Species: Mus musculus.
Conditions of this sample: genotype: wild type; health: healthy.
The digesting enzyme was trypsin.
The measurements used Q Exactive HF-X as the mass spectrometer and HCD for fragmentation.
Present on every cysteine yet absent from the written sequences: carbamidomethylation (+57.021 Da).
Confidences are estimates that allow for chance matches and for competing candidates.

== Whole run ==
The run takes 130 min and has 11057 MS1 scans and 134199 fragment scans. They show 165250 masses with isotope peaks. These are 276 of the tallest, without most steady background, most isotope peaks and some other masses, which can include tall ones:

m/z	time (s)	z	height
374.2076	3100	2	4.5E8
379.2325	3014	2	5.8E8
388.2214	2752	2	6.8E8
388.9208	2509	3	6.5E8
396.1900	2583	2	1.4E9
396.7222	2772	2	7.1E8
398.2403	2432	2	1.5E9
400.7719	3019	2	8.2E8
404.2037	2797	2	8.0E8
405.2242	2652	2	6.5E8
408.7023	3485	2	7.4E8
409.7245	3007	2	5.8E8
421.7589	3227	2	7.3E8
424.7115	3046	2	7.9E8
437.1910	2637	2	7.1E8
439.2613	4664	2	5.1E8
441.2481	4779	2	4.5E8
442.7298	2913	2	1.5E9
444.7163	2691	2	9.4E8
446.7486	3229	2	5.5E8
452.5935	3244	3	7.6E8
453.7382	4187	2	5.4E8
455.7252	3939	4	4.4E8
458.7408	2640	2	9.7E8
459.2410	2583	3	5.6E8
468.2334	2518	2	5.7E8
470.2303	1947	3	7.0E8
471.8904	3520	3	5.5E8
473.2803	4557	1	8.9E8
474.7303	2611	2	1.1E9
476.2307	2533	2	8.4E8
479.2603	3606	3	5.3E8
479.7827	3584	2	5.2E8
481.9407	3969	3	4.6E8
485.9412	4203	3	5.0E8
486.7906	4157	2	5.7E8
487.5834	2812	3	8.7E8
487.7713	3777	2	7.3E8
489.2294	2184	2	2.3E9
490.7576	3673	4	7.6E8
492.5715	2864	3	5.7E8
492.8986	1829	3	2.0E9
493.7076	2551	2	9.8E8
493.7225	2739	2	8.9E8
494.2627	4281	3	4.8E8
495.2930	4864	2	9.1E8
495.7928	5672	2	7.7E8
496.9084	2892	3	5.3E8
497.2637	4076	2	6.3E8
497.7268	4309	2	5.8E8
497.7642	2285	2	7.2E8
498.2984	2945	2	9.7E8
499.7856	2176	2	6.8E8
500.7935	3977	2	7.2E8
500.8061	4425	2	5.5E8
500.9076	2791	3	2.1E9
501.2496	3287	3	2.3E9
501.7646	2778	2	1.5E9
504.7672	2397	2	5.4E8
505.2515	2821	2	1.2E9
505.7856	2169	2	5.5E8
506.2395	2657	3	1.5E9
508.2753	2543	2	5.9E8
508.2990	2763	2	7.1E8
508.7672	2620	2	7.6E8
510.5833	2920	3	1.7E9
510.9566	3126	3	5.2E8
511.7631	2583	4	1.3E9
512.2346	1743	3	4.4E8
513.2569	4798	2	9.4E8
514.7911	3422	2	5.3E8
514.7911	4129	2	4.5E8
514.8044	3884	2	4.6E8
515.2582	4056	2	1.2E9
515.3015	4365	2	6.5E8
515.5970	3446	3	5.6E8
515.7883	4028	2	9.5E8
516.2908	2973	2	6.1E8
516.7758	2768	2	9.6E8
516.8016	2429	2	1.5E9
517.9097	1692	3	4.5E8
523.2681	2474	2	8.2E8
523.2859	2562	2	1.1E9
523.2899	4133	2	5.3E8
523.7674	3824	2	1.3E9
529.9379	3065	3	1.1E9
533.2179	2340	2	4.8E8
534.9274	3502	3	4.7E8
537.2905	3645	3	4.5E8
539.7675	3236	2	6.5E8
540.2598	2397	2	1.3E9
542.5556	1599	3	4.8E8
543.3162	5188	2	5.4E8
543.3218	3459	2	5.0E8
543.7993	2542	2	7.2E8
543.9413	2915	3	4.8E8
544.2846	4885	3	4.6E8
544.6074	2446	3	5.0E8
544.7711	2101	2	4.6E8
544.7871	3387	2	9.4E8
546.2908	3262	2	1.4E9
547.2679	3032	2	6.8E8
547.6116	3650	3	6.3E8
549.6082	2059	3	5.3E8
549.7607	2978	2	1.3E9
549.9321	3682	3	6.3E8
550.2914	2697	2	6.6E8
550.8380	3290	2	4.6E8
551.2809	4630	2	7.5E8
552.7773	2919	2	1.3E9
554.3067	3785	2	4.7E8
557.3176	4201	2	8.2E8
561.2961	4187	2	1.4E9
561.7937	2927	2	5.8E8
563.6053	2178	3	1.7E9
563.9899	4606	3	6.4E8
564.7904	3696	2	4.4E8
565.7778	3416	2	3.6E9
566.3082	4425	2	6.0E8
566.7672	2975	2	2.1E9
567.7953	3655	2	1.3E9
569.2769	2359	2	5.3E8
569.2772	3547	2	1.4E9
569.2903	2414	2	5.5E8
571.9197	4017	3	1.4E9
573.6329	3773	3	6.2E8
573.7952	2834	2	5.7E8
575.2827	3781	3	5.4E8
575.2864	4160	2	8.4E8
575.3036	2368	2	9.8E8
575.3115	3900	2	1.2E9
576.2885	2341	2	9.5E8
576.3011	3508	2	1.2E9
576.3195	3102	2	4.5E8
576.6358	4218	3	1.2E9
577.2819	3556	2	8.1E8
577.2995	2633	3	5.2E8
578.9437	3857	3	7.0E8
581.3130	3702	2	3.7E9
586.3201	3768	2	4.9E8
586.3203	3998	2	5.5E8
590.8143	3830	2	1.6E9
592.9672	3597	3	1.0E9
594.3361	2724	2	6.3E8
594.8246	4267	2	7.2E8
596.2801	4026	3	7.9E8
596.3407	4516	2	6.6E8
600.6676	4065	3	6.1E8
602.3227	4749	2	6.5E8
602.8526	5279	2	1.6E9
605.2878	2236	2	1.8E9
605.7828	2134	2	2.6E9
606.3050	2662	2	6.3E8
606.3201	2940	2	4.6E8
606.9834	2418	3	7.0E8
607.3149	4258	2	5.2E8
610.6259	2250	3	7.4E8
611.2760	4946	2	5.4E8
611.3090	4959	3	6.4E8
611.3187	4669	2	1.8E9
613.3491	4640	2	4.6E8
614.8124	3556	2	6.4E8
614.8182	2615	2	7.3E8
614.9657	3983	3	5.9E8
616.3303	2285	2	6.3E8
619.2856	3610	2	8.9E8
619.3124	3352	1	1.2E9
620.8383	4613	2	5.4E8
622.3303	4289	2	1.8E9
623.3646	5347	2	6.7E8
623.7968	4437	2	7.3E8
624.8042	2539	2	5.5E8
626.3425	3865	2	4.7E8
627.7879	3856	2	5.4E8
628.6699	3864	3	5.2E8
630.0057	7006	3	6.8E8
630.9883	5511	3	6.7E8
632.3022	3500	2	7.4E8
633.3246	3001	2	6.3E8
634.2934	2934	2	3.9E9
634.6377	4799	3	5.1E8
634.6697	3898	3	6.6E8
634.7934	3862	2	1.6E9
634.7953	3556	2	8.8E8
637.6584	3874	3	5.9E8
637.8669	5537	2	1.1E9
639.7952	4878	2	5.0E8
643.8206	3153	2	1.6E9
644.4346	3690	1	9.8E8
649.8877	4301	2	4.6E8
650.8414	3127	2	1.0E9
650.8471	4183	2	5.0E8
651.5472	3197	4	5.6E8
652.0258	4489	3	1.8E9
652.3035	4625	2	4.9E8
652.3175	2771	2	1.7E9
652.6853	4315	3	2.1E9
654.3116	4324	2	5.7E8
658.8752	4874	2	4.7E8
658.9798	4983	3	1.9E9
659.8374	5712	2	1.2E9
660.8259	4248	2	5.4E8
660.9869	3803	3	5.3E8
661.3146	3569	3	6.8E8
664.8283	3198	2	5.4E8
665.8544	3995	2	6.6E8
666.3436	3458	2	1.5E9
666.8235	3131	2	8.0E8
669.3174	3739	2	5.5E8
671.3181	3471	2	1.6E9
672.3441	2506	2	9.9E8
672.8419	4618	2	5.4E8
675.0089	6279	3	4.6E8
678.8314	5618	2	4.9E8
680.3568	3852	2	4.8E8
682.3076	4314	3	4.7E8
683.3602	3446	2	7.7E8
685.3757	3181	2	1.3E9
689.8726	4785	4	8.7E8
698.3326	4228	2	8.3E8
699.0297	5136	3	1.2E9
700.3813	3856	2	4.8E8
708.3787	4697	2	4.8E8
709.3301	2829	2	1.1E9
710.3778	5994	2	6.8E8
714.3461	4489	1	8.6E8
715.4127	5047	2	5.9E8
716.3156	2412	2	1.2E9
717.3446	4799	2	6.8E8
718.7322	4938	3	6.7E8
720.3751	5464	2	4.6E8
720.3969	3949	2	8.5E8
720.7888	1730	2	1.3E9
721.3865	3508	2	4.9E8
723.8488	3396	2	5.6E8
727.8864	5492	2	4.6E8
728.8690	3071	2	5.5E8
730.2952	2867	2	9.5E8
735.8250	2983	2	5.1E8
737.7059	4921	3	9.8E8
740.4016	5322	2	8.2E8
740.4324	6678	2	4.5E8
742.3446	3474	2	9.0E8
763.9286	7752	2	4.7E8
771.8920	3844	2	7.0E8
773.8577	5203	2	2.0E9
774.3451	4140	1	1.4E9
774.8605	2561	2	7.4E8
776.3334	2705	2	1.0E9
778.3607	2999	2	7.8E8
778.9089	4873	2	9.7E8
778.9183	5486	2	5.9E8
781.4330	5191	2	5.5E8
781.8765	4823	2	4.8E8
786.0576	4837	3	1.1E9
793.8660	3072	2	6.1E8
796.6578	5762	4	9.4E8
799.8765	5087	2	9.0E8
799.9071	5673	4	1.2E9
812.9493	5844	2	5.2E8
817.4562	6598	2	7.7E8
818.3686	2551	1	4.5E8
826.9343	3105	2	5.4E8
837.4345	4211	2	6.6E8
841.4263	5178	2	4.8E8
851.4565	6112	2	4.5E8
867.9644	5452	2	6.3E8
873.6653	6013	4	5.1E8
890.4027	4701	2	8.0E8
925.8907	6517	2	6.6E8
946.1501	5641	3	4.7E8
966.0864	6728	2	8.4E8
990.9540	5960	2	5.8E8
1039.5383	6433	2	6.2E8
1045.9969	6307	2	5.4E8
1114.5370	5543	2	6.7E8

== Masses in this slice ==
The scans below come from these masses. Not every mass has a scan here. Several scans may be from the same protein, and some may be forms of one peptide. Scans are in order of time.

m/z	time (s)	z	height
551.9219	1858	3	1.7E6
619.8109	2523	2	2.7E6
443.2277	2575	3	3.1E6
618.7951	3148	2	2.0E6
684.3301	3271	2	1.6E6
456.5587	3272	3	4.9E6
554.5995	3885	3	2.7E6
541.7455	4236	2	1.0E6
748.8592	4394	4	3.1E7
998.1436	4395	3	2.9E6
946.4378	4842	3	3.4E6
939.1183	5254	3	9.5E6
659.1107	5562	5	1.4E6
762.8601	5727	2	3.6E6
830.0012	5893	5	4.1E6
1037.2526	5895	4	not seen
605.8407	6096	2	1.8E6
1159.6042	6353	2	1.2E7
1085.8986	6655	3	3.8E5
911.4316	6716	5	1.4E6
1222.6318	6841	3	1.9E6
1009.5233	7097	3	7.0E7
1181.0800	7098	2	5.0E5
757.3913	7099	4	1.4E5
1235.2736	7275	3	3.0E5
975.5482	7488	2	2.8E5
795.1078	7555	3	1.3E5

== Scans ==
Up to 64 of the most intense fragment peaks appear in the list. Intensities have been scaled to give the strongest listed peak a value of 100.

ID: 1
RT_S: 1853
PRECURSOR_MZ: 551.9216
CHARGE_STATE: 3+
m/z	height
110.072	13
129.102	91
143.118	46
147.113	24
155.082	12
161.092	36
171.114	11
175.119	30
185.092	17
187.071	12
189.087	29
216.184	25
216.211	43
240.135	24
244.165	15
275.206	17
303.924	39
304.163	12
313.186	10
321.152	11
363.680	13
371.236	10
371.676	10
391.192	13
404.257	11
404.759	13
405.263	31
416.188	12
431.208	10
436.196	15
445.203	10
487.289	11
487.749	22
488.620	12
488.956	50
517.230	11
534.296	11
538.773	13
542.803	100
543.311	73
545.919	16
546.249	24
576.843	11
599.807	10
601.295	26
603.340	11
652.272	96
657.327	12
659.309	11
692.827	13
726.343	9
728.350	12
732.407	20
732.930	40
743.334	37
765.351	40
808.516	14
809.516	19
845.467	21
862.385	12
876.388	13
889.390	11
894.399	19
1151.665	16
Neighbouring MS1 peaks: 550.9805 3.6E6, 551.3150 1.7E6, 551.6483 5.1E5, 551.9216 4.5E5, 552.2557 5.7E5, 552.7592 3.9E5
Identified fragments:
y1 +R: 175.119
y2 +E: 304.163
y3 +S: 391.192
y5 +TC: 652.272
y6 +I: 765.351
y7 +E: 894.399
b3 +(+43.01)-RTD: 416.188
b5 +KD: 659.309
b7 +TE: 889.390
b7^2+: 445.203
y7-H2O: 876.388
b5-H2O^2+: 321.152
b6-NH3: 743.334
b6-H2O^2+: 371.676
b7-H2O^2+: 436.196
prec-H2O^3+: 545.919
prec-NH3^3+: 546.249
Peptide: (+43.01)-RTDKDTEITCSER
Confidence in the match: 65%
Next best: something unlisted (35%)

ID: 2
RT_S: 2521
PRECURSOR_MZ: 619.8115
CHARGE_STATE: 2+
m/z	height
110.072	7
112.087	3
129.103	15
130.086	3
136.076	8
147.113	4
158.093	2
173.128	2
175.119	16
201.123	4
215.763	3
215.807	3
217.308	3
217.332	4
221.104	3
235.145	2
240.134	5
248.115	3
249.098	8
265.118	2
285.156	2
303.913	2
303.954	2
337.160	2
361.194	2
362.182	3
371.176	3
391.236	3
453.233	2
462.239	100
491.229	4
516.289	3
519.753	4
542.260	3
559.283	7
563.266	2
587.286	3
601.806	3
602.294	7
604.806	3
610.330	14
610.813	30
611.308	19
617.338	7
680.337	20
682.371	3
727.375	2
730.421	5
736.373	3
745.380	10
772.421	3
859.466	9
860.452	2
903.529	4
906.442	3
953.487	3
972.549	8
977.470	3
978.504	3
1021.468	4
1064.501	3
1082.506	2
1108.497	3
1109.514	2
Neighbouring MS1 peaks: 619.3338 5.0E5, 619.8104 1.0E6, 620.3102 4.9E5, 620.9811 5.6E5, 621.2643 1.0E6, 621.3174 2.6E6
Identified fragments:
y1 +R: 175.119
y6: 680.337
y8^2+ +SR: 462.239
y9^2+ +D: 519.753
y10^2+ +S: 563.266
b2 +LS: 201.123
b5 +DSR: 559.283
b7 +PA: 727.375
b9 +SY: 977.470
b10 +S: 1064.501
y1-NH3: 158.093
y8-NH3: 906.442
y8-H2O^2+: 453.233
y9-NH3: 1021.468
y10-NH3: 1108.497
b5-NH3: 542.260
a2: 173.128
Imm-R-NH3: 112.087
Imm-Y: 136.076
Peptide: LSDSRPASYSR
Confidence in the match: 99%

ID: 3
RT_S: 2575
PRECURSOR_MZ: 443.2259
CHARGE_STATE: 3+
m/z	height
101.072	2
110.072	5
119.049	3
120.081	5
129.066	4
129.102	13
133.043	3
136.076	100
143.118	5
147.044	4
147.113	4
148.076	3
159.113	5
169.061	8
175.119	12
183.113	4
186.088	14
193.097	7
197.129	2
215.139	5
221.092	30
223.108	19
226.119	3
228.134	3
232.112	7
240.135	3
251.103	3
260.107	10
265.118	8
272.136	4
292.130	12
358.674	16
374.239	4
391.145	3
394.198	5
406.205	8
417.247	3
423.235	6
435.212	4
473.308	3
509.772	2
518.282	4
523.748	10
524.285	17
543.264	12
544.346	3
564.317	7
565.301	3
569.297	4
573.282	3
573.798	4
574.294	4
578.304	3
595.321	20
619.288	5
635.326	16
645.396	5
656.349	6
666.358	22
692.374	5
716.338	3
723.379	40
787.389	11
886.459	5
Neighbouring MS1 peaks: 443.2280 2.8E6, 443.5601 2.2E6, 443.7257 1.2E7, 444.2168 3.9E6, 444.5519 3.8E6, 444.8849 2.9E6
Identified fragments:
y1 +R: 175.119
y3 +LE: 417.247
y4 +F: 564.317
y5 +Q: 692.374
y8^2+ +TNK: 518.282
y8-NH3^2+: 509.772
y9-H2O^2+: 573.798
y9-NH3^2+: 574.294
a2: 265.118
Imm-Q: 101.072
Imm-F: 120.081
Imm-Y: 136.076
Peptide: YETNKQFLER
Confidence in the match: 99%
Likely interfering peptide: GQVCVMIHSGSR/3 at m/z 444.22, with b2 186.088, y4 406.205, y5 543.264, y6 656.349, y7 787.389, y8 886.459

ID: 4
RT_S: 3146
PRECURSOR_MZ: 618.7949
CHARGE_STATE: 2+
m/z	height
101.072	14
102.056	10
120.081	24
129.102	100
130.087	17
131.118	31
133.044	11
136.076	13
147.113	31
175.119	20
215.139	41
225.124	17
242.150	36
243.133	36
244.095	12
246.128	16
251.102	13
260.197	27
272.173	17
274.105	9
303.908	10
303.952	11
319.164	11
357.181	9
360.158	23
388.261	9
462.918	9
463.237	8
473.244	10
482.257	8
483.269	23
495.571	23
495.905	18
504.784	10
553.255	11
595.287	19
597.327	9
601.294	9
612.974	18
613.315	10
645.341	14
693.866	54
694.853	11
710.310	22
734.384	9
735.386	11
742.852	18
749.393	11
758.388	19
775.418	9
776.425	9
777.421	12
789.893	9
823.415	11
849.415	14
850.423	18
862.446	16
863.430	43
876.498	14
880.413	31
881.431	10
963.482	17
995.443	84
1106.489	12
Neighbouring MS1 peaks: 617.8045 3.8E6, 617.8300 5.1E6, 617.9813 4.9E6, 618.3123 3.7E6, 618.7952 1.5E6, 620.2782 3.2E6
Identified fragments:
y1 +R: 175.119
y4 +QYE: 595.287
y5 +D: 710.310
y7 +GL: 880.413
y8 +D: 995.443
b2 +LQ: 242.150
b3 +D: 357.181
y9-NH3: 1106.489
y9-H2O^2+: 553.255
b2-NH3: 225.124
Imm-Q: 101.072
Imm-E: 102.056
Imm-Y: 136.076
Peptide: LQDGLDQYER
Confidence in the match: 99%

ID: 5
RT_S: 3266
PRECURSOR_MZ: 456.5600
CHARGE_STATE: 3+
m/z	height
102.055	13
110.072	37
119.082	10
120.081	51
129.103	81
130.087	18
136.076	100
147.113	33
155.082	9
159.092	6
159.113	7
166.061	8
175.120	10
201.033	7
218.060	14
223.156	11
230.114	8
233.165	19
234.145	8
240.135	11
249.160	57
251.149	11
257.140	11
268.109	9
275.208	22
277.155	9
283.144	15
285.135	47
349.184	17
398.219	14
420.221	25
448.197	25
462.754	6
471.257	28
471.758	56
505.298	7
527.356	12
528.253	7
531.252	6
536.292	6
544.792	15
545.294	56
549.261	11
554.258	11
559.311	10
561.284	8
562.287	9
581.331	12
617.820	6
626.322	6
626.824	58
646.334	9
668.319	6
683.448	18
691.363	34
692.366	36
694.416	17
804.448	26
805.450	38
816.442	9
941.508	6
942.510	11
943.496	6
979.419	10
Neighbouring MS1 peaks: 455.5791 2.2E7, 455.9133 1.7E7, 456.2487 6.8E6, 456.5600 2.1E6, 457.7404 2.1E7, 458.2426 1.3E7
Identified fragments:
y1 +R: 175.120
y3 +SS: 349.184
y4 +A: 420.221
y5 +E: 549.261
y8 +WDE: 979.419
y9^2+ +K: 554.258
y5-H2O: 531.252
a2: 233.165
Imm-E: 102.055
Imm-F: 120.081
Imm-W: 159.092
Peptide: FIKWDEEASSR
Confidence in the match: 90%

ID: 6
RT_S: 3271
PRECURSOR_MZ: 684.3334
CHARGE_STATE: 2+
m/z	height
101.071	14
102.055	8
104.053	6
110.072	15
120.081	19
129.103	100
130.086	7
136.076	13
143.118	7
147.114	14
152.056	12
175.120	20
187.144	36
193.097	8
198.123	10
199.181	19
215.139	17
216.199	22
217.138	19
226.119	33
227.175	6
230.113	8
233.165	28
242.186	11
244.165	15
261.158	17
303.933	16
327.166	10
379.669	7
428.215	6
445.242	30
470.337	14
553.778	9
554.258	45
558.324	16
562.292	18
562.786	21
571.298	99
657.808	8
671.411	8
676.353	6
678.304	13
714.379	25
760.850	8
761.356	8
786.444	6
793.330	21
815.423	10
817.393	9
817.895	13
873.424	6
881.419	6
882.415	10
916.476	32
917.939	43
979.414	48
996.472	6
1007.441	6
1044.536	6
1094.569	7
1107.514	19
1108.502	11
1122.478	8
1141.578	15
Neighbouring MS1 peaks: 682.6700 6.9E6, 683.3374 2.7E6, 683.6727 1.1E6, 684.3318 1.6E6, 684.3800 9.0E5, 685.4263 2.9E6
Same neutral mass as scan 5, at another charge and at about the same time. Shared peaks include that scan's y1, y8 and y9^2+.
Identified fragments:
y1 +R: 175.120
y6: 678.304
y7 +D: 793.330
y8 +W: 979.414
y9 +K: 1107.514
y9^2+: 554.258
b2 +FI: 261.158
a2: 233.165
Imm-E: 102.055
Imm-F: 120.081
Peptide: FIKWDEEASSR
Confidence in the match: 99%

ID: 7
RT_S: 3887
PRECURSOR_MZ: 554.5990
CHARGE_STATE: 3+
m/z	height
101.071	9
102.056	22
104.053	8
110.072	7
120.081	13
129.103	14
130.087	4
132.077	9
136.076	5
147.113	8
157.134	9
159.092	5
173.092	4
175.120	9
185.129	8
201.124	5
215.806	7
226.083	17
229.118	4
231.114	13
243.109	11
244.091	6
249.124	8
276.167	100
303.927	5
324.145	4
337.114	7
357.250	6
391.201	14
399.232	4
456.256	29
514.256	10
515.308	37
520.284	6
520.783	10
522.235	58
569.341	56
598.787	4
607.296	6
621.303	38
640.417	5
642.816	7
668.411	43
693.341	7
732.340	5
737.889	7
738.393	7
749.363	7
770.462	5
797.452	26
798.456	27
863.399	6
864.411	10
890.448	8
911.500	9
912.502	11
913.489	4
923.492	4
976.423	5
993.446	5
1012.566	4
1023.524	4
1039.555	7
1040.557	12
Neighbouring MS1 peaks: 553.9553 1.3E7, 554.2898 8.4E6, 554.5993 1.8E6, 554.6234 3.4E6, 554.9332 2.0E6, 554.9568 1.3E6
Identified fragments:
y1 +K: 147.113
y3 +PL: 357.250
y8: 890.448
y9^2+ +H: 514.256
y10^2+ +W: 607.296
y11^2+ +A: 642.816
y12^2+ +T: 693.341
y1-H2O: 129.103
y1-NH3: 130.087
y10-NH3^2+: 598.787
a1: 102.056
a2: 249.124
Imm-H: 110.072
Imm-F: 120.081
Imm-W: 159.092
Peptide: EFTAWHSDTETPLK
Confidence in the match: 90%
Likely interfering peptide: IRADIVENQVMDTR/3 at m/z 553.95, with y1 175.120, y2 276.167, b4 456.256, y4 522.235, b5 569.341, y5 621.303, b6 668.411, y6 749.363, b7 797.452, b8 911.500, b9 1039.555

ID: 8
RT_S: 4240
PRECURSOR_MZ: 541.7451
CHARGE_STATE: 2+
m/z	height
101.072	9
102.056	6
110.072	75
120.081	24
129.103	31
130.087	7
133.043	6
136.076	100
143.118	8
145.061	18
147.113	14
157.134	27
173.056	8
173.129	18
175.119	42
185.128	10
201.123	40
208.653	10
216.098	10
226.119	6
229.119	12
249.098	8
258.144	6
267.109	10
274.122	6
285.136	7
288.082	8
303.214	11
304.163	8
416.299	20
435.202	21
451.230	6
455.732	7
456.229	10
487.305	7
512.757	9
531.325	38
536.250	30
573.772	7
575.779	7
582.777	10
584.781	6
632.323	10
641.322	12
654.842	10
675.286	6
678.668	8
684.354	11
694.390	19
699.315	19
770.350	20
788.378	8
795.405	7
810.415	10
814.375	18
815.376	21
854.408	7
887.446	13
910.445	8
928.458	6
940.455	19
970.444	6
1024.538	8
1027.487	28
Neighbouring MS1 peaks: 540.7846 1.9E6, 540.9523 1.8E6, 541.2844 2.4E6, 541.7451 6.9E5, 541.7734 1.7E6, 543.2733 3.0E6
Identified fragments:
y1 +K: 147.113
y6: 795.405
y7 +D: 910.445
b2 +DG: 173.056
b3 +D: 288.082
y1-H2O: 129.103
y1-NH3: 130.087
a2: 145.061
Imm-Q: 101.072
Imm-E: 102.056
Imm-F: 120.081
Peptide: DGDFQELMK
Confidence in the match: 90%
Likely interfering peptide: ISGASEKDIVHSGLAYTMER/4 at m/z 541.77, with y1 175.119, b2 201.123, b3 258.144, y2 304.163, y3 435.202, y4 536.250, y5 699.315, y6 770.350, b8 788.378, y8 940.455, y9 1027.487

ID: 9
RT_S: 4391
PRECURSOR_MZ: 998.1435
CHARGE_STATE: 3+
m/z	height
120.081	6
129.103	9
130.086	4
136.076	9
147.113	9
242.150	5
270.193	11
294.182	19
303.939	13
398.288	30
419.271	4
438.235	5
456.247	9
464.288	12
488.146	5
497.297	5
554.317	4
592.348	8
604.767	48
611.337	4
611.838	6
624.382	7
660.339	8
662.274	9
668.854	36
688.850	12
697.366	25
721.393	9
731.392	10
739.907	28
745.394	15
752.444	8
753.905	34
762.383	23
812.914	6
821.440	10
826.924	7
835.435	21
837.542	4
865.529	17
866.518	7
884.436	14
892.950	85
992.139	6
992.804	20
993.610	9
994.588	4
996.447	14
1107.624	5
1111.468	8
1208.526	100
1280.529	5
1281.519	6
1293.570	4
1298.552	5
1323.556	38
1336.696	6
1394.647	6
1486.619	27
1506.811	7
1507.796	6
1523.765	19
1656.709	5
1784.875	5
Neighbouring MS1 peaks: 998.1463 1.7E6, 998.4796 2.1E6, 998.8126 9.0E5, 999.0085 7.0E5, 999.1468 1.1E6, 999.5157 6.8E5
Identified fragments:
y1 +K: 147.113
y2 +F: 294.182
y4 +GL: 464.288
y5 +Q: 592.348
y6 +E: 721.393
y8 +CD: 996.447
y9 +D: 1111.468
y10 +P: 1208.526
y10^2+: 604.767
y11 +D: 1323.556
y11^2+: 662.274
y12 +Y: 1486.619
y14 +GL: 1656.709
b2 +RI: 270.193
b3 +K: 398.288
b5 +PE: 624.382
b7 +GA: 752.444
b8 +I: 865.529
b9^2+ +Q: 497.297
b10 +N: 1107.624
b10^2+: 554.317
b11^2+ +N: 611.337
b12 +D: 1336.696
b12^2+: 668.854
b13^2+ +G: 697.366
b14 +L: 1506.811
b14^2+: 753.905
b15^2+ +Y: 835.435
b16 +D: 1784.875
b16^2+: 892.950
b23^2+: 1293.570
y1-H2O: 129.103
y1-NH3: 130.086
b12-NH3^2+: 660.339
b13-NH3^2+: 688.850
b14-NH3^2+: 745.394
b15-NH3^2+: 826.924
b16-NH3^2+: 884.436
prec-H2O^3+: 992.139
internal IQ: 242.150
internal DPDC: 488.146
Imm-F: 120.081
Imm-Y: 136.076
b11^2+ 13C: 611.838
Peptide: RIKPEGAIQNNDGLYDPDCDEQGLFK
Confidence in the match: 99%

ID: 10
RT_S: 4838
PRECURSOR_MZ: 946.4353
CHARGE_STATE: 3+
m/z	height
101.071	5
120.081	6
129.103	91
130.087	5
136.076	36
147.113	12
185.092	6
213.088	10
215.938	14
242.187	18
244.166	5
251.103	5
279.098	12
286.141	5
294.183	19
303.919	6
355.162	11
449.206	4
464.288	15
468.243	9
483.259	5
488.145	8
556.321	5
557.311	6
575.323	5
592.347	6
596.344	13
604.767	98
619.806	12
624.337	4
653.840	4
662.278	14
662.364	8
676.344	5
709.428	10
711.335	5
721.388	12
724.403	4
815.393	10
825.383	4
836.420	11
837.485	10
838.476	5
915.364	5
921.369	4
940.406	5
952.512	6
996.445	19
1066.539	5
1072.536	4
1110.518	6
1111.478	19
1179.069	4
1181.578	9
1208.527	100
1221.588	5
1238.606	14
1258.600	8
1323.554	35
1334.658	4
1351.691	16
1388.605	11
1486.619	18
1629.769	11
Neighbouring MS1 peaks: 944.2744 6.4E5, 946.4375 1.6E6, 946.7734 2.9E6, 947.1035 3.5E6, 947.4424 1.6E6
Against scan 9, this peptide measures about 155.12 Da lighter. Recurring here: that scan's y6, y8, y9, y10, y10^2+, y11, y11^2+ and y12. Shifted by that mass, divided by the ion's charge: scan 9's b10 to 952.512 (b9 here), b12 to 1181.578 (b11 here), b13^2+ to 619.806 (b12^2+ here), b14 to 1351.691 (b13 here), b14^2+ to 676.344 (b13^2+ here).
Identified fragments:
y1 +K: 147.113
y2 +F: 294.183
y4 +GL: 464.288
y5 +Q: 592.347
y6 +E: 721.388
y7 +D: 836.420
y8 +C: 996.445
y9 +D: 1111.478
y10 +P: 1208.527
y10^2+: 604.767
y11 +D: 1323.554
y11^2+: 662.278
y12 +Y: 1486.619
b2 +IK: 242.187
b6: 596.344
b7 +I: 709.428
b8 +Q: 837.485
b9 +N(+0.98): 952.512
b11 +ND: 1181.578
b12 +G: 1238.606
b12^2+: 619.806
b13 +L: 1351.691
b13^2+: 676.344
b15 +YD: 1629.769
b15^2+: 815.393
y1-H2O: 129.103
y1-NH3: 130.087
y5-NH3: 575.323
b9-NH3^2+: 468.243
b12-NH3: 1221.588
b13-NH3: 1334.658
internal DP-CO: 185.092
internal DP: 213.088
internal YD-CO: 251.103
internal YD: 279.098
internal DGL: 286.141
internal PEGA: 355.162
internal DGLY: 449.206
internal DPDC: 488.145
Imm-Q: 101.071
Imm-F: 120.081
Imm-Y: 136.076
Peptide: IKPEGAIQN(+0.98)NDGLYDPDCDEQGLFK
Confidence in the match: 85%
Next best: IKPEGAIQNN(+0.98)DGLYDPDCDEQGLFK (5%)
Positional isomers that this scan does not fully resolve.

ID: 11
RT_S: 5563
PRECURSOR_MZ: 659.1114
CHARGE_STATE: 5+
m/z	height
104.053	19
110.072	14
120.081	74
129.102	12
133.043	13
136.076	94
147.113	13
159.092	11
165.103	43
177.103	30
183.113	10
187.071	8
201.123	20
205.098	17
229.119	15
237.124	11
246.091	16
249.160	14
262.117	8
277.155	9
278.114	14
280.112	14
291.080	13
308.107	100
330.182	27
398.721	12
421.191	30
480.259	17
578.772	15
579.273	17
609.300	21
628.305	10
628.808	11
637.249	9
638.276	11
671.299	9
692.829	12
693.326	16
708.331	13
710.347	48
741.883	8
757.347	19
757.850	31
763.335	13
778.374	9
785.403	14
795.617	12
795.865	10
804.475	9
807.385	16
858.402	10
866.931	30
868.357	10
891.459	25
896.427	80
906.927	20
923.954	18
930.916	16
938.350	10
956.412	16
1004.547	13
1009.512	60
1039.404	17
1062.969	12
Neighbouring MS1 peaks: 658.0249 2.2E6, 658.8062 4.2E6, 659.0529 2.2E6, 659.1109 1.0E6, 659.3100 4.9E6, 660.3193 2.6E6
Identified fragments:
y1 +K: 147.113
y6: 708.331
y16^2+: 956.412
y18^2+ +NV: 1062.969
y19^3+ +Y: 763.335
b2 +LD: 229.119
b7: 778.374
b8 +L: 891.459
b9 +I: 1004.547
y1-H2O: 129.102
a2: 201.123
internal LFC: 421.191
Imm-H: 110.072
Imm-F: 120.081
Imm-C(cam): 133.043
Imm-Y: 136.076
Imm-W: 159.092
Peptide: LDSLHPDLIYNVSWNHN(+0.98)GSLFCSACKDK
Confidence in the match: 65%
Next best: LDSLHPDLIYNVSWN(+0.98)HNGSLFCSACKDK (15%); something unlisted (20%)
Positional isomers that this scan does not fully resolve.

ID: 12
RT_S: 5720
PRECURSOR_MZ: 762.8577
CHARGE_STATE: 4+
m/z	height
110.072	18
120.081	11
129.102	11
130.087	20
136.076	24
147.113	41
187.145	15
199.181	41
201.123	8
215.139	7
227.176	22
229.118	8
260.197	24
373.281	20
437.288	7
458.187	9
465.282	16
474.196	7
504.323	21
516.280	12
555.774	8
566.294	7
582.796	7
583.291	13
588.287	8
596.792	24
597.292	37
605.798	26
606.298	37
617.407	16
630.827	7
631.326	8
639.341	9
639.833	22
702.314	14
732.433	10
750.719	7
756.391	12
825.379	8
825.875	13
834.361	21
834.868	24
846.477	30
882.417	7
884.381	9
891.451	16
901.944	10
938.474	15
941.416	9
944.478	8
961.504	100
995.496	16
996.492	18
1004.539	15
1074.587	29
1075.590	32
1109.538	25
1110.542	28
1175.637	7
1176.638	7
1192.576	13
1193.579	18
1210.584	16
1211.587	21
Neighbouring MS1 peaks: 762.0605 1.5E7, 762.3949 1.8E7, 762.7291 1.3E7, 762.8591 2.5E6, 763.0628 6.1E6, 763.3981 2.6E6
Identified fragments:
y1 +K: 147.113
y15^2+: 884.381
b2 +LD: 229.118
b5 +SLH: 566.294
b8 +PDL: 891.451
b9 +I: 1004.539
y1-H2O: 129.102
y1-NH3: 130.087
a2: 201.123
Imm-H: 110.072
Imm-F: 120.081
Imm-Y: 136.076
Peptide: LDSLHPDLIYNVSWNHN(+0.98)GSLFCSACK
Confidence in the match: 55%
Next best: LDSLHPDLIYNVSWN(+0.98)HNGSLFCSACK (15%); LDSLHPDLIYN(+0.98)VSWNHNGSLFCSACK (10%); something unlisted (20%)
Positional isomers that this scan does not fully resolve.

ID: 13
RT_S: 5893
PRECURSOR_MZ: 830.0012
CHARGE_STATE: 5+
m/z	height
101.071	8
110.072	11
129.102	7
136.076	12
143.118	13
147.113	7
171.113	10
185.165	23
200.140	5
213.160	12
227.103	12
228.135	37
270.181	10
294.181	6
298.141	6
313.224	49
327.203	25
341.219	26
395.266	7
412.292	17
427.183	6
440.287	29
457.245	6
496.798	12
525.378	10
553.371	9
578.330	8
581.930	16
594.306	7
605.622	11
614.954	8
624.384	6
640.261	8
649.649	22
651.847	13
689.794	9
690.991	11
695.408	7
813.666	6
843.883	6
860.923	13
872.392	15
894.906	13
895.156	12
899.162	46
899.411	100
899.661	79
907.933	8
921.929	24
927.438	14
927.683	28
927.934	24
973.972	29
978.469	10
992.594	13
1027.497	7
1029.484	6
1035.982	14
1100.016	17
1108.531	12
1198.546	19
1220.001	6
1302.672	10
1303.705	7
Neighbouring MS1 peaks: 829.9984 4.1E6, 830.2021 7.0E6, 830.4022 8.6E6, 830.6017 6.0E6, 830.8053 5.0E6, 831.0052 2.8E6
Identified fragments:
y1 +K: 147.113
y5: 624.384
y9: 992.594
y9^2+: 496.798
y10^2+ +Y: 578.330
y18^2+: 1108.531
y30^3+: 1198.546
b2 +LG: 171.113
b3 +G: 228.135
b4 +I: 341.219
b5 +V: 440.287
b6 +L: 553.371
y1-H2O: 129.102
y18-NH3^2+: 1100.016
b17-NH3^2+: 907.933
a2: 143.118
a3: 200.140
a4: 313.224
a5: 412.292
a6: 525.378
internal GIV: 270.181
internal GGIV: 327.203
Imm-Q: 101.071
Imm-H: 110.072
Imm-Y: 136.076
Peptide: LGGIVLPNDGQCHLENNVYTMSHYYDYPSIAHLVQK
Confidence in the match: 90%

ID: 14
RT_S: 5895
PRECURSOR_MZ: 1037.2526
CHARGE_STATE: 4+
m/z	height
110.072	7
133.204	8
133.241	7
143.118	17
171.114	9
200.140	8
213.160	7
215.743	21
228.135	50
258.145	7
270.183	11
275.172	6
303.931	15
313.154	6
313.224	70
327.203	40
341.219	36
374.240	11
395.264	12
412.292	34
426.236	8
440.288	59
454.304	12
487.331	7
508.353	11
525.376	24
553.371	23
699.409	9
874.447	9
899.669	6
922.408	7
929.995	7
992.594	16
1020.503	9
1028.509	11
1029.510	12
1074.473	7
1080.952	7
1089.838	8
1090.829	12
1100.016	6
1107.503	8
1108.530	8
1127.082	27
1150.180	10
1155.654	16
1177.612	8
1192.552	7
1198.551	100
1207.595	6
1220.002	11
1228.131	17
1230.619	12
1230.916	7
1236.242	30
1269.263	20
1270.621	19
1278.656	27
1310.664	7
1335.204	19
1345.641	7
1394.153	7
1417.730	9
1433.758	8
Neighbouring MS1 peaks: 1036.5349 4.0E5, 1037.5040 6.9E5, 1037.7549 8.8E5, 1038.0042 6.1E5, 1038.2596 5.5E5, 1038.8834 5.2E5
Same neutral mass as scan 13, in a different charge state and at about the same time. The peaks in common include that scan's b2, b3, b4, b5, b6, y9, y18^2+ and y30^3+.
Identified fragments:
y2 +QK: 275.172
y3 +V: 374.240
y9: 992.594
y10 +Y: 1155.654
y12 +YD: 1433.758
y18^2+: 1108.530
y27^3+: 1089.838
y30^3+ +PND: 1198.551
y31^3+ +L: 1236.242
y32^3+ +V: 1269.263
b2 +LG: 171.114
b3 +G: 228.135
b4 +I: 341.219
b5 +V: 440.288
b6 +L: 553.371
y2-NH3: 258.145
y18-NH3^2+: 1100.016
a2: 143.118
a3: 200.140
a4: 313.224
a5: 412.292
a6: 525.376
internal IV: 213.160
internal GIV: 270.183
internal GGIV: 327.203
Imm-H: 110.072
Peptide: LGGIVLPNDGQCHLENNVYTMSHYYDYPSIAHLVQK
Confidence in the match: 90%

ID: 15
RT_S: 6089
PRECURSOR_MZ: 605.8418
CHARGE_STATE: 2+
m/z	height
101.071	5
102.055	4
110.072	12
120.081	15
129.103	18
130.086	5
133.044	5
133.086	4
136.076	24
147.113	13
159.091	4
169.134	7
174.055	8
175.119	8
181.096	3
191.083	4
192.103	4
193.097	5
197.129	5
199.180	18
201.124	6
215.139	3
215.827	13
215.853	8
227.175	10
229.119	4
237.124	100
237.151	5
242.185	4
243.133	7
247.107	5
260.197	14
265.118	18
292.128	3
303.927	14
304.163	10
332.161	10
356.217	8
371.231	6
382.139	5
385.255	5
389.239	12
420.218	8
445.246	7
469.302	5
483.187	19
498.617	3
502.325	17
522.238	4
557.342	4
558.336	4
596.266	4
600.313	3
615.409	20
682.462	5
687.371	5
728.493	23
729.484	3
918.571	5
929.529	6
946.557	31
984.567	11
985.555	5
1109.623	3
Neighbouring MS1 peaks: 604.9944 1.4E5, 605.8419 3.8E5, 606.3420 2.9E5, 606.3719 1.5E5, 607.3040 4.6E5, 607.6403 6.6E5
Identified fragments:
y1 +K: 147.113
y2 +L: 260.197
y3 +E: 389.239
y4 +I: 502.325
y5 +I: 615.409
y6 +I: 728.493
y7 +W(+31.99): 946.557
y8 +Y: 1109.623
b2 +TY: 265.118
b3 +W(+31.99): 483.187
b4 +I: 596.266
y1-H2O: 129.103
y1-NH3: 130.086
y2-H2O: 242.185
y3-H2O: 371.231
y7-NH3: 929.529
b2-H2O: 247.107
a2: 237.124
internal II-CO: 199.180
internal IE-CO: 215.139
internal II: 227.175
internal IE: 243.133
internal W(+31.99)I-CO: 304.163
internal W(+31.99)I: 332.161
internal IIE: 356.217
internal YW(+31.99): 382.139
internal W(+31.99)II: 445.246
internal IIIE: 469.302
Imm-E: 102.055
Imm-Y: 136.076
Imm-W: 159.091
Peptide: TYW(+31.99)IIIELK
Confidence in the match: 90%

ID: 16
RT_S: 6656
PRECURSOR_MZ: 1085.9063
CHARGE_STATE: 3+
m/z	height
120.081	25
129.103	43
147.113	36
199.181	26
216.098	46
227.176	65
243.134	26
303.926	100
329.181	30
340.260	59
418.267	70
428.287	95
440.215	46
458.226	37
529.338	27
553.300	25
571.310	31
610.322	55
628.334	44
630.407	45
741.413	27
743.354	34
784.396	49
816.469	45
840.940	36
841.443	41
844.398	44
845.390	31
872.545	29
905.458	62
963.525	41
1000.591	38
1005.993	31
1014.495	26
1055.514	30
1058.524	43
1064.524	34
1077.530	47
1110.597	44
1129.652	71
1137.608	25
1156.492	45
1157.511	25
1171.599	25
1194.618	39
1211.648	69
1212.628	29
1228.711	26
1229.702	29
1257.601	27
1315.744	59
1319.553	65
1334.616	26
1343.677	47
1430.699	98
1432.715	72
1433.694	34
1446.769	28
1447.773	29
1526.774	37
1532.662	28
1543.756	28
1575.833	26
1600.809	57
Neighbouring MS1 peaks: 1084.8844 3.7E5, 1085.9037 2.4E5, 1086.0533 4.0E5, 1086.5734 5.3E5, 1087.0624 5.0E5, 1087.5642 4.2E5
Identified fragments:
y1 +K: 147.113
y4 +TGI: 418.267
y6 +LV: 630.407
y8 +EI: 872.545
y9 +Q: 1000.591
y10 +E: 1129.652
y11 +V: 1228.711
y12 +S: 1315.744
y13 +M: 1446.769
y14 +E: 1575.833
b11: 1194.618
b14^2+ +PEF: 784.396
b15^2+ +I: 840.940
b16^2+ +E: 905.458
b18^2+ +MS: 1014.495
y1-H2O: 129.103
b10-H2O^2+: 553.300
b18-NH3^2+: 1005.993
b19-NH3^2+: 1055.514
Imm-F: 120.081
b15^2+ 13C: 841.443
y13 13C: 1447.773
Peptide: TKQFAPIHAEAPEFIEMSVEQEILVTGIK
Confidence in the match: 90%
Likely interfering peptide: EISQLGISGDITLTSANHAMI/2 at m/z 1086.05, with b2 243.134, b4 458.226, b5 571.310, b7 741.413, y8 844.398, y10 1058.524, y14 1430.699

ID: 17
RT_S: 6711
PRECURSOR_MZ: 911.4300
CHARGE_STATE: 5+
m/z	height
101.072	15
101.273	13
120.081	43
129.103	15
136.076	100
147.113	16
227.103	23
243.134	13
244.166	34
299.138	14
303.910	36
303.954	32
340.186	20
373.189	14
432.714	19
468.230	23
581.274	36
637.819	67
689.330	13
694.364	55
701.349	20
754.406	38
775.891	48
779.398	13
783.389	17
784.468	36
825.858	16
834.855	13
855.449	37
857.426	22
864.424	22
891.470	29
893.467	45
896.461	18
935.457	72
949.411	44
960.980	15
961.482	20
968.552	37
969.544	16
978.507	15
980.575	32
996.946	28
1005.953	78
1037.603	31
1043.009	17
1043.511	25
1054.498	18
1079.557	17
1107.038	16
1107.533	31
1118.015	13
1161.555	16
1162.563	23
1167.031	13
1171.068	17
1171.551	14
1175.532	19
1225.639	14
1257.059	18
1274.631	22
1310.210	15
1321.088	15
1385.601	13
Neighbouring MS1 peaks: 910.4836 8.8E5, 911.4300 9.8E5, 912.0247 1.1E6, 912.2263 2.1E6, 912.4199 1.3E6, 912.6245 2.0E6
Identified fragments: none
Peptide: unassigned

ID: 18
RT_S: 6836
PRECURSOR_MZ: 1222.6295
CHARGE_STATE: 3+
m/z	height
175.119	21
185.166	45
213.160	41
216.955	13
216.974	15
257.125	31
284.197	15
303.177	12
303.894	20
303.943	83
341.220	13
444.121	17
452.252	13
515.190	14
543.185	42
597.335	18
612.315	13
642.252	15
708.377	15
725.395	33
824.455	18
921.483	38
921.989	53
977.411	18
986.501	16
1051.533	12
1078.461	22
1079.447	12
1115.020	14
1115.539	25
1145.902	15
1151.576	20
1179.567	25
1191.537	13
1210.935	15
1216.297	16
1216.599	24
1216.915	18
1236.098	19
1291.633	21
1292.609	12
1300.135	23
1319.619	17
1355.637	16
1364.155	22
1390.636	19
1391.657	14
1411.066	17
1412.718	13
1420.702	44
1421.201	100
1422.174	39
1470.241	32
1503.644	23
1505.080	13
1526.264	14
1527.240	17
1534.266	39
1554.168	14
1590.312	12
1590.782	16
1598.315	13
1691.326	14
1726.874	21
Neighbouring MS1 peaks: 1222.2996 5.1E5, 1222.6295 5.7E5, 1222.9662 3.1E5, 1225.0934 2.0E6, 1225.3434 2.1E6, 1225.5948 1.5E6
Identified fragments:
y1 +R: 175.119
y2 +Q: 303.177
y7: 977.411
y8 +T: 1078.461
y9 +L: 1191.537
y10 +Q: 1319.619
y11 +A: 1390.636
y15^2+: 921.483
y19^2+: 1179.567
y20^2+ +L: 1236.098
y21^2+ +Q: 1300.135
y22^2+ +Q: 1364.155
y23^2+ +L: 1420.702
y24^2+ +V: 1470.241
y25^2+ +Q: 1534.266
y26^2+ +Q: 1598.315
b2 +LV: 213.160
b3 +A: 284.197
b4 +G: 341.220
b6 +QQ: 597.335
b7 +Q: 725.395
b8 +V: 824.455
y14-H2O: 1726.874
y21-NH3^2+: 1291.633
y22-NH3^2+: 1355.637
b5-NH3: 452.252
b7-NH3: 708.377
a2: 185.166
prec-NH3^3+: 1216.297
internal QQ: 257.125
y15^2+ 13C: 921.989
y23^2+ 13C: 1421.201
Peptide: LVAGQQQVLQQLEEEEPKLLAQLTQECQEQR at M+2
Confidence in the match: 99%

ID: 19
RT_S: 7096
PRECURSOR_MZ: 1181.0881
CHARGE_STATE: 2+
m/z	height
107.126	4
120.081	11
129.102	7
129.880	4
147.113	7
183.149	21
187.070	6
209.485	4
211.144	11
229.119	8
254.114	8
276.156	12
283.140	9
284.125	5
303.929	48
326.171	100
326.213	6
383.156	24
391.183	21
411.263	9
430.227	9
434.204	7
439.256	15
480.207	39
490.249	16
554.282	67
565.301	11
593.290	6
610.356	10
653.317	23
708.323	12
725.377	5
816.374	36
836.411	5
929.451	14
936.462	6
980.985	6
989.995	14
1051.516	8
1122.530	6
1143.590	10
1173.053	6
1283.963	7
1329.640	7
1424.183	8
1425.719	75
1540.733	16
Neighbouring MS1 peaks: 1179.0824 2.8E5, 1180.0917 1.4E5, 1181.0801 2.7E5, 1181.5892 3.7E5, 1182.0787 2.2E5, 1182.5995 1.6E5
Identified fragments:
y1 +K: 147.113
y2 +E: 276.156
y3 +D: 391.183
y4 +V: 490.249
y5 +Y: 653.317
y6 +Y: 816.374
y7 +I: 929.451
y9 +TL: 1143.590
y12 +PGQ: 1425.719
y13 +D: 1540.733
y17^2+: 989.995
b3 +VN(-17.03)G: 254.114
b4 +E: 383.156
b5 +P: 480.207
b6 +L: 593.290
b7 +D: 708.323
y1-H2O: 129.102
y17-H2O^2+: 980.985
y20-H2O^2+: 1122.530
internal PL-CO: 183.149
internal GE: 187.070
internal PL: 211.144
internal LD: 229.119
internal PGQ: 283.140
internal GEP: 284.125
internal PLD: 326.171
internal PLDL: 439.256
internal PLDLD: 554.282
internal PGQTLI: 610.356
Peptide: VN(-17.03)GEPLDLDPGQTLIYYVDEK
Confidence in the match: 40%
Next best: something unlisted (60%)

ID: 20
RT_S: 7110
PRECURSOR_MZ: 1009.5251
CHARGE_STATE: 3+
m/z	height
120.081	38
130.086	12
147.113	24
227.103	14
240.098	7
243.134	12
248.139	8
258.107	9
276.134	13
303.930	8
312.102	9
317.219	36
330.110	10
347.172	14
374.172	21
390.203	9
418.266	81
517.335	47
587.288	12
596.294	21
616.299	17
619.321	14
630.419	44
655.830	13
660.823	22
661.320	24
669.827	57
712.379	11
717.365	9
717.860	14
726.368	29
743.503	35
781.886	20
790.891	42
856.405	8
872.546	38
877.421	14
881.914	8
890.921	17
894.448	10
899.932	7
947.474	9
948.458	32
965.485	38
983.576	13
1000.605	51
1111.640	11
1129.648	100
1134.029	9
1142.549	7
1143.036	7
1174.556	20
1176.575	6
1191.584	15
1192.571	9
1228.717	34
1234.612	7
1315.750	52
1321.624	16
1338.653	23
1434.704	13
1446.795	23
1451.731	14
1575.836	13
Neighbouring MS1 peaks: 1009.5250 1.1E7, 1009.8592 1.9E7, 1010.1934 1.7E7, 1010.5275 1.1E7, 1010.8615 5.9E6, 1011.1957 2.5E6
Relative to scan 16, this peptide measures about 229.14 Da lighter. Recurring here: scan 16's y6, y8, y9, y10, y11, y12, y13 and y14. Moved by the same mass, divided by the ion's charge: that scan's b11 to 965.485 (b9 here), b14^2+ to 669.827 (b12^2+ here), b15^2+ to 726.368 (b13^2+ here), b16^2+ to 790.891 (b14^2+ here), b18^2+ to 899.932 (b16^2+ here).
Identified fragments:
y1 +K: 147.113
y3 +GI: 317.219
y4 +T: 418.266
y5 +V: 517.335
y6 +L: 630.419
y7 +I: 743.503
y8 +E: 872.546
y9 +Q: 1000.605
y10 +E: 1129.648
y11 +V: 1228.717
y12 +S: 1315.750
y13 +M: 1446.795
y14 +E: 1575.836
b2 +QF: 276.134
b3 +A: 347.172
b8: 894.448
b9 +A: 965.485
b11 +PE: 1191.584
b11^2+: 596.294
b12 +F: 1338.653
b12^2+: 669.827
b13 +I: 1451.731
b13^2+: 726.368
b14^2+ +E: 790.891
b15^2+ +M: 856.405
b16^2+ +S: 899.932
y1-NH3: 130.086
y9-NH3: 983.576
y10-H2O: 1111.640
b8-NH3: 877.421
b9-H2O: 947.474
b9-NH3: 948.458
b11-NH3: 1174.556
b11-H2O^2+: 587.288
b12-NH3: 1321.624
b12-H2O^2+: 660.823
b12-NH3^2+: 661.320
b13-NH3: 1434.704
b13-H2O^2+: 717.365
b13-NH3^2+: 717.860
b14-H2O^2+: 781.886
b16-H2O^2+: 890.921
b20-NH3^2+: 1134.029
a2: 248.139
internal PE: 227.103
internal EQ-H2O: 240.098
internal IE: 243.134
internal EQ: 258.107
internal PEF: 374.172
internal EFI: 390.203
internal PEFIE: 616.299
internal PIHAEA: 619.321
Imm-F: 120.081
Peptide: QFAPIHAEAPEFIEMSVEQEILVTGIK
Confidence in the match: 99%

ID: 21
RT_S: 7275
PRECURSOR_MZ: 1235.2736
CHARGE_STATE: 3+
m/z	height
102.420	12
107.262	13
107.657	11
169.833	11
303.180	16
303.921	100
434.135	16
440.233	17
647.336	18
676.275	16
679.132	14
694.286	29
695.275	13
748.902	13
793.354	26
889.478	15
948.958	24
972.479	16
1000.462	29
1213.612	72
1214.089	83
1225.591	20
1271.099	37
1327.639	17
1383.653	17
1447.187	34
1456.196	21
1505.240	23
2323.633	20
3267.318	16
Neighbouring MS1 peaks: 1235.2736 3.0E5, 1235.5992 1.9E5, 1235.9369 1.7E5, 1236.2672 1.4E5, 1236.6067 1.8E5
Identified fragments:
y2 +QR: 303.180
y3 +H: 440.233
y8: 1000.462
y17^2+: 972.479
y22^2+: 1213.612
y23^2+ +D: 1271.099
y24^2+ +L: 1327.639
y27^2+ +VQQ: 1505.240
b4: 434.135
b6 +FL: 694.286
b7 +V: 793.354
y26-NH3^2+: 1447.187
b6-H2O: 676.275
Peptide: ACSDFLVQQLDPSNAIGIANFAEQIGCTELHQR at M+1
Confidence in the match: 85%
Next best: something unlisted (15%)

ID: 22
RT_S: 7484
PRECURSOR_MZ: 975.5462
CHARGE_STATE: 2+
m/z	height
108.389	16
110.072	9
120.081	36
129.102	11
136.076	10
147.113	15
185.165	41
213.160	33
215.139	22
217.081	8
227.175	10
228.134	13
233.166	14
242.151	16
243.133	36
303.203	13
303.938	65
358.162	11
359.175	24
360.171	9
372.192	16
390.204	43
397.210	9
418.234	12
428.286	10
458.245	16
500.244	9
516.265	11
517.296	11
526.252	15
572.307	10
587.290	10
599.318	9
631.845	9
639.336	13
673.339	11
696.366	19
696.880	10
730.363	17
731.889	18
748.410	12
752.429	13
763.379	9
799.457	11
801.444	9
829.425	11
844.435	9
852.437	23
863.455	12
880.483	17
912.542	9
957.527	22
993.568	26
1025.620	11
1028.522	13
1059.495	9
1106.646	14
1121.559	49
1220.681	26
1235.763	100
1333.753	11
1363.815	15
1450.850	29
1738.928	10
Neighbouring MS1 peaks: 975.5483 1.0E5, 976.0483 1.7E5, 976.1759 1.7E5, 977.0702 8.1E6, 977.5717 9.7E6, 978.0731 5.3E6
Identified fragments:
y1 +K: 147.113
y3 +SY: 397.210
y4 +E: 526.252
y5 +L: 639.336
y6 +L: 752.429
y7 +Q: 880.483
y8 +I: 993.568
y9 +L: 1106.646
y10 +N: 1220.681
y11 +L: 1333.753
b2 +VI: 213.160
b5 +TDS: 516.265
b8 +TLN: 844.435
b9 +L: 957.527
y1-H2O: 129.102
y7-NH3: 863.455
a2: 185.165
Imm-Y: 136.076
Peptide: VITDSTLNLIQLLESYK
Confidence in the match: 99%

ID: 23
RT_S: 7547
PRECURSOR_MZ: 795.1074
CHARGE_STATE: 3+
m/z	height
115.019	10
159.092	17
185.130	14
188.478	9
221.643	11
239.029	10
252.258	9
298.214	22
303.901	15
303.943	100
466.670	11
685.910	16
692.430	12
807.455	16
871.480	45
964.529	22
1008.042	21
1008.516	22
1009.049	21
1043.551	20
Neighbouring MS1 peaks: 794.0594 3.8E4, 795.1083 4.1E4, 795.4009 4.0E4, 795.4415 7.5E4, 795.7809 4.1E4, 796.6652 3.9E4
Identified fragments:
y13^2+: 685.910
y15^2+ +QD: 807.455
y17^2+ +GA: 871.480
y18^2+ +W: 964.529
y19^2+ +S: 1008.042
y20^2+ +A: 1043.551
b2 +AL: 185.130
b3 +L: 298.214
Imm-W: 159.092
Peptide: ALLASWGAQDSATLDALLAALRR
Confidence in the match: 90%

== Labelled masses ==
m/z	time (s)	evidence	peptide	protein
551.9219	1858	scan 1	(+43.01)-RTDKDTEITCSER (uncertain)	Epcam, if the peptide is right
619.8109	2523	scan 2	LSDSRPASYSR	Coro1b
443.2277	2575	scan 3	YETNKQFLER	Plcb3
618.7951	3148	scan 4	LQDGLDQYER	Armh3
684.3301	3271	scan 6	FIKWDEEASSR	Plcb3
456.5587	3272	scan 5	FIKWDEEASSR	Plcb3
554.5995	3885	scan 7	EFTAWHSDTETPLK	Trim16
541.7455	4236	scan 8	DGDFQELMK	Med4
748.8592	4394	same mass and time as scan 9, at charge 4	RIKPEGAIQNNDGLYDPDCDEQGLFK	Epcam
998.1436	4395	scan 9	RIKPEGAIQNNDGLYDPDCDEQGLFK	Epcam
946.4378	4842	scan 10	IKPEGAIQN(+0.98)NDGLYDPDCDEQGLFK (site uncertain)	Epcam
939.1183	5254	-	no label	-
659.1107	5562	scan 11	LDSLHPDLIYNVSWNHN(+0.98)GSLFCSACKDK (uncertain)	Coro1b, if the peptide is right
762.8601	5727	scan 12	LDSLHPDLIYNVSWNHN(+0.98)GSLFCSACK (uncertain)	Coro1b, if the peptide is right
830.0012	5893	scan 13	LGGIVLPNDGQCHLENNVYTMSHYYDYPSIAHLVQK	Itgb1
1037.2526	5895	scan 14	LGGIVLPNDGQCHLENNVYTMSHYYDYPSIAHLVQK	Itgb1
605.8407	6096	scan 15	TYW(+31.99)IIIELK	Epcam
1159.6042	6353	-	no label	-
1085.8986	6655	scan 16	TKQFAPIHAEAPEFIEMSVEQEILVTGIK	Atp5f1b
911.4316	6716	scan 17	no label	-
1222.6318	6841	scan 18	LVAGQQQVLQQLEEEEPKLLAQLTQECQEQR at M+2	Plcb3
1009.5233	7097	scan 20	QFAPIHAEAPEFIEMSVEQEILVTGIK	Atp5f1b
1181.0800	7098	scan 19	VN(-17.03)GEPLDLDPGQTLIYYVDEK (only a guess)	Epcam, if the peptide is right
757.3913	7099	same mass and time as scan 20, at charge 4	QFAPIHAEAPEFIEMSVEQEILVTGIK	Atp5f1b
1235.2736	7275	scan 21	ACSDFLVQQLDPSNAIGIANFAEQIGCTELHQR at M+1	Keap1
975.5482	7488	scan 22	VITDSTLNLIQLLESYK	Trim16
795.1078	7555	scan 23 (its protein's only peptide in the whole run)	ALLASWGAQDSATLDALLAALRR	Ngfr (rests on one peptide)

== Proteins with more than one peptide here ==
- Scans 3, 5, 6 and 18: 3 peptides of 1-phosphatidylinositol 4,5-bisphosphate phosphodiesterase beta-3 (Plcb3, P51432). These scans cover residues 28-38, 279-288 and 1150-1180 of its 1234 residues.
- Scans 7 and 22: 2 peptides of Tripartite motif-containing protein 16 (Trim16, Q99PP9). These scans cover residues 305-321 and 467-480 of its 556 residues.
- Scans 9, 10 and 15: 3 peptides of Epithelial cell adhesion molecule (Epcam, Q99JW5). These scans cover residues 81-106 and 141-149 of its 315 residues. Scans 1 and 19 may belong here too.
- Scans 16 and 20: 2 peptides of ATP synthase F(1) complex catalytic subunit beta, mitochondrial (Atp5f1b, P56480). These scans cover residues 160-188 of its 529 residues.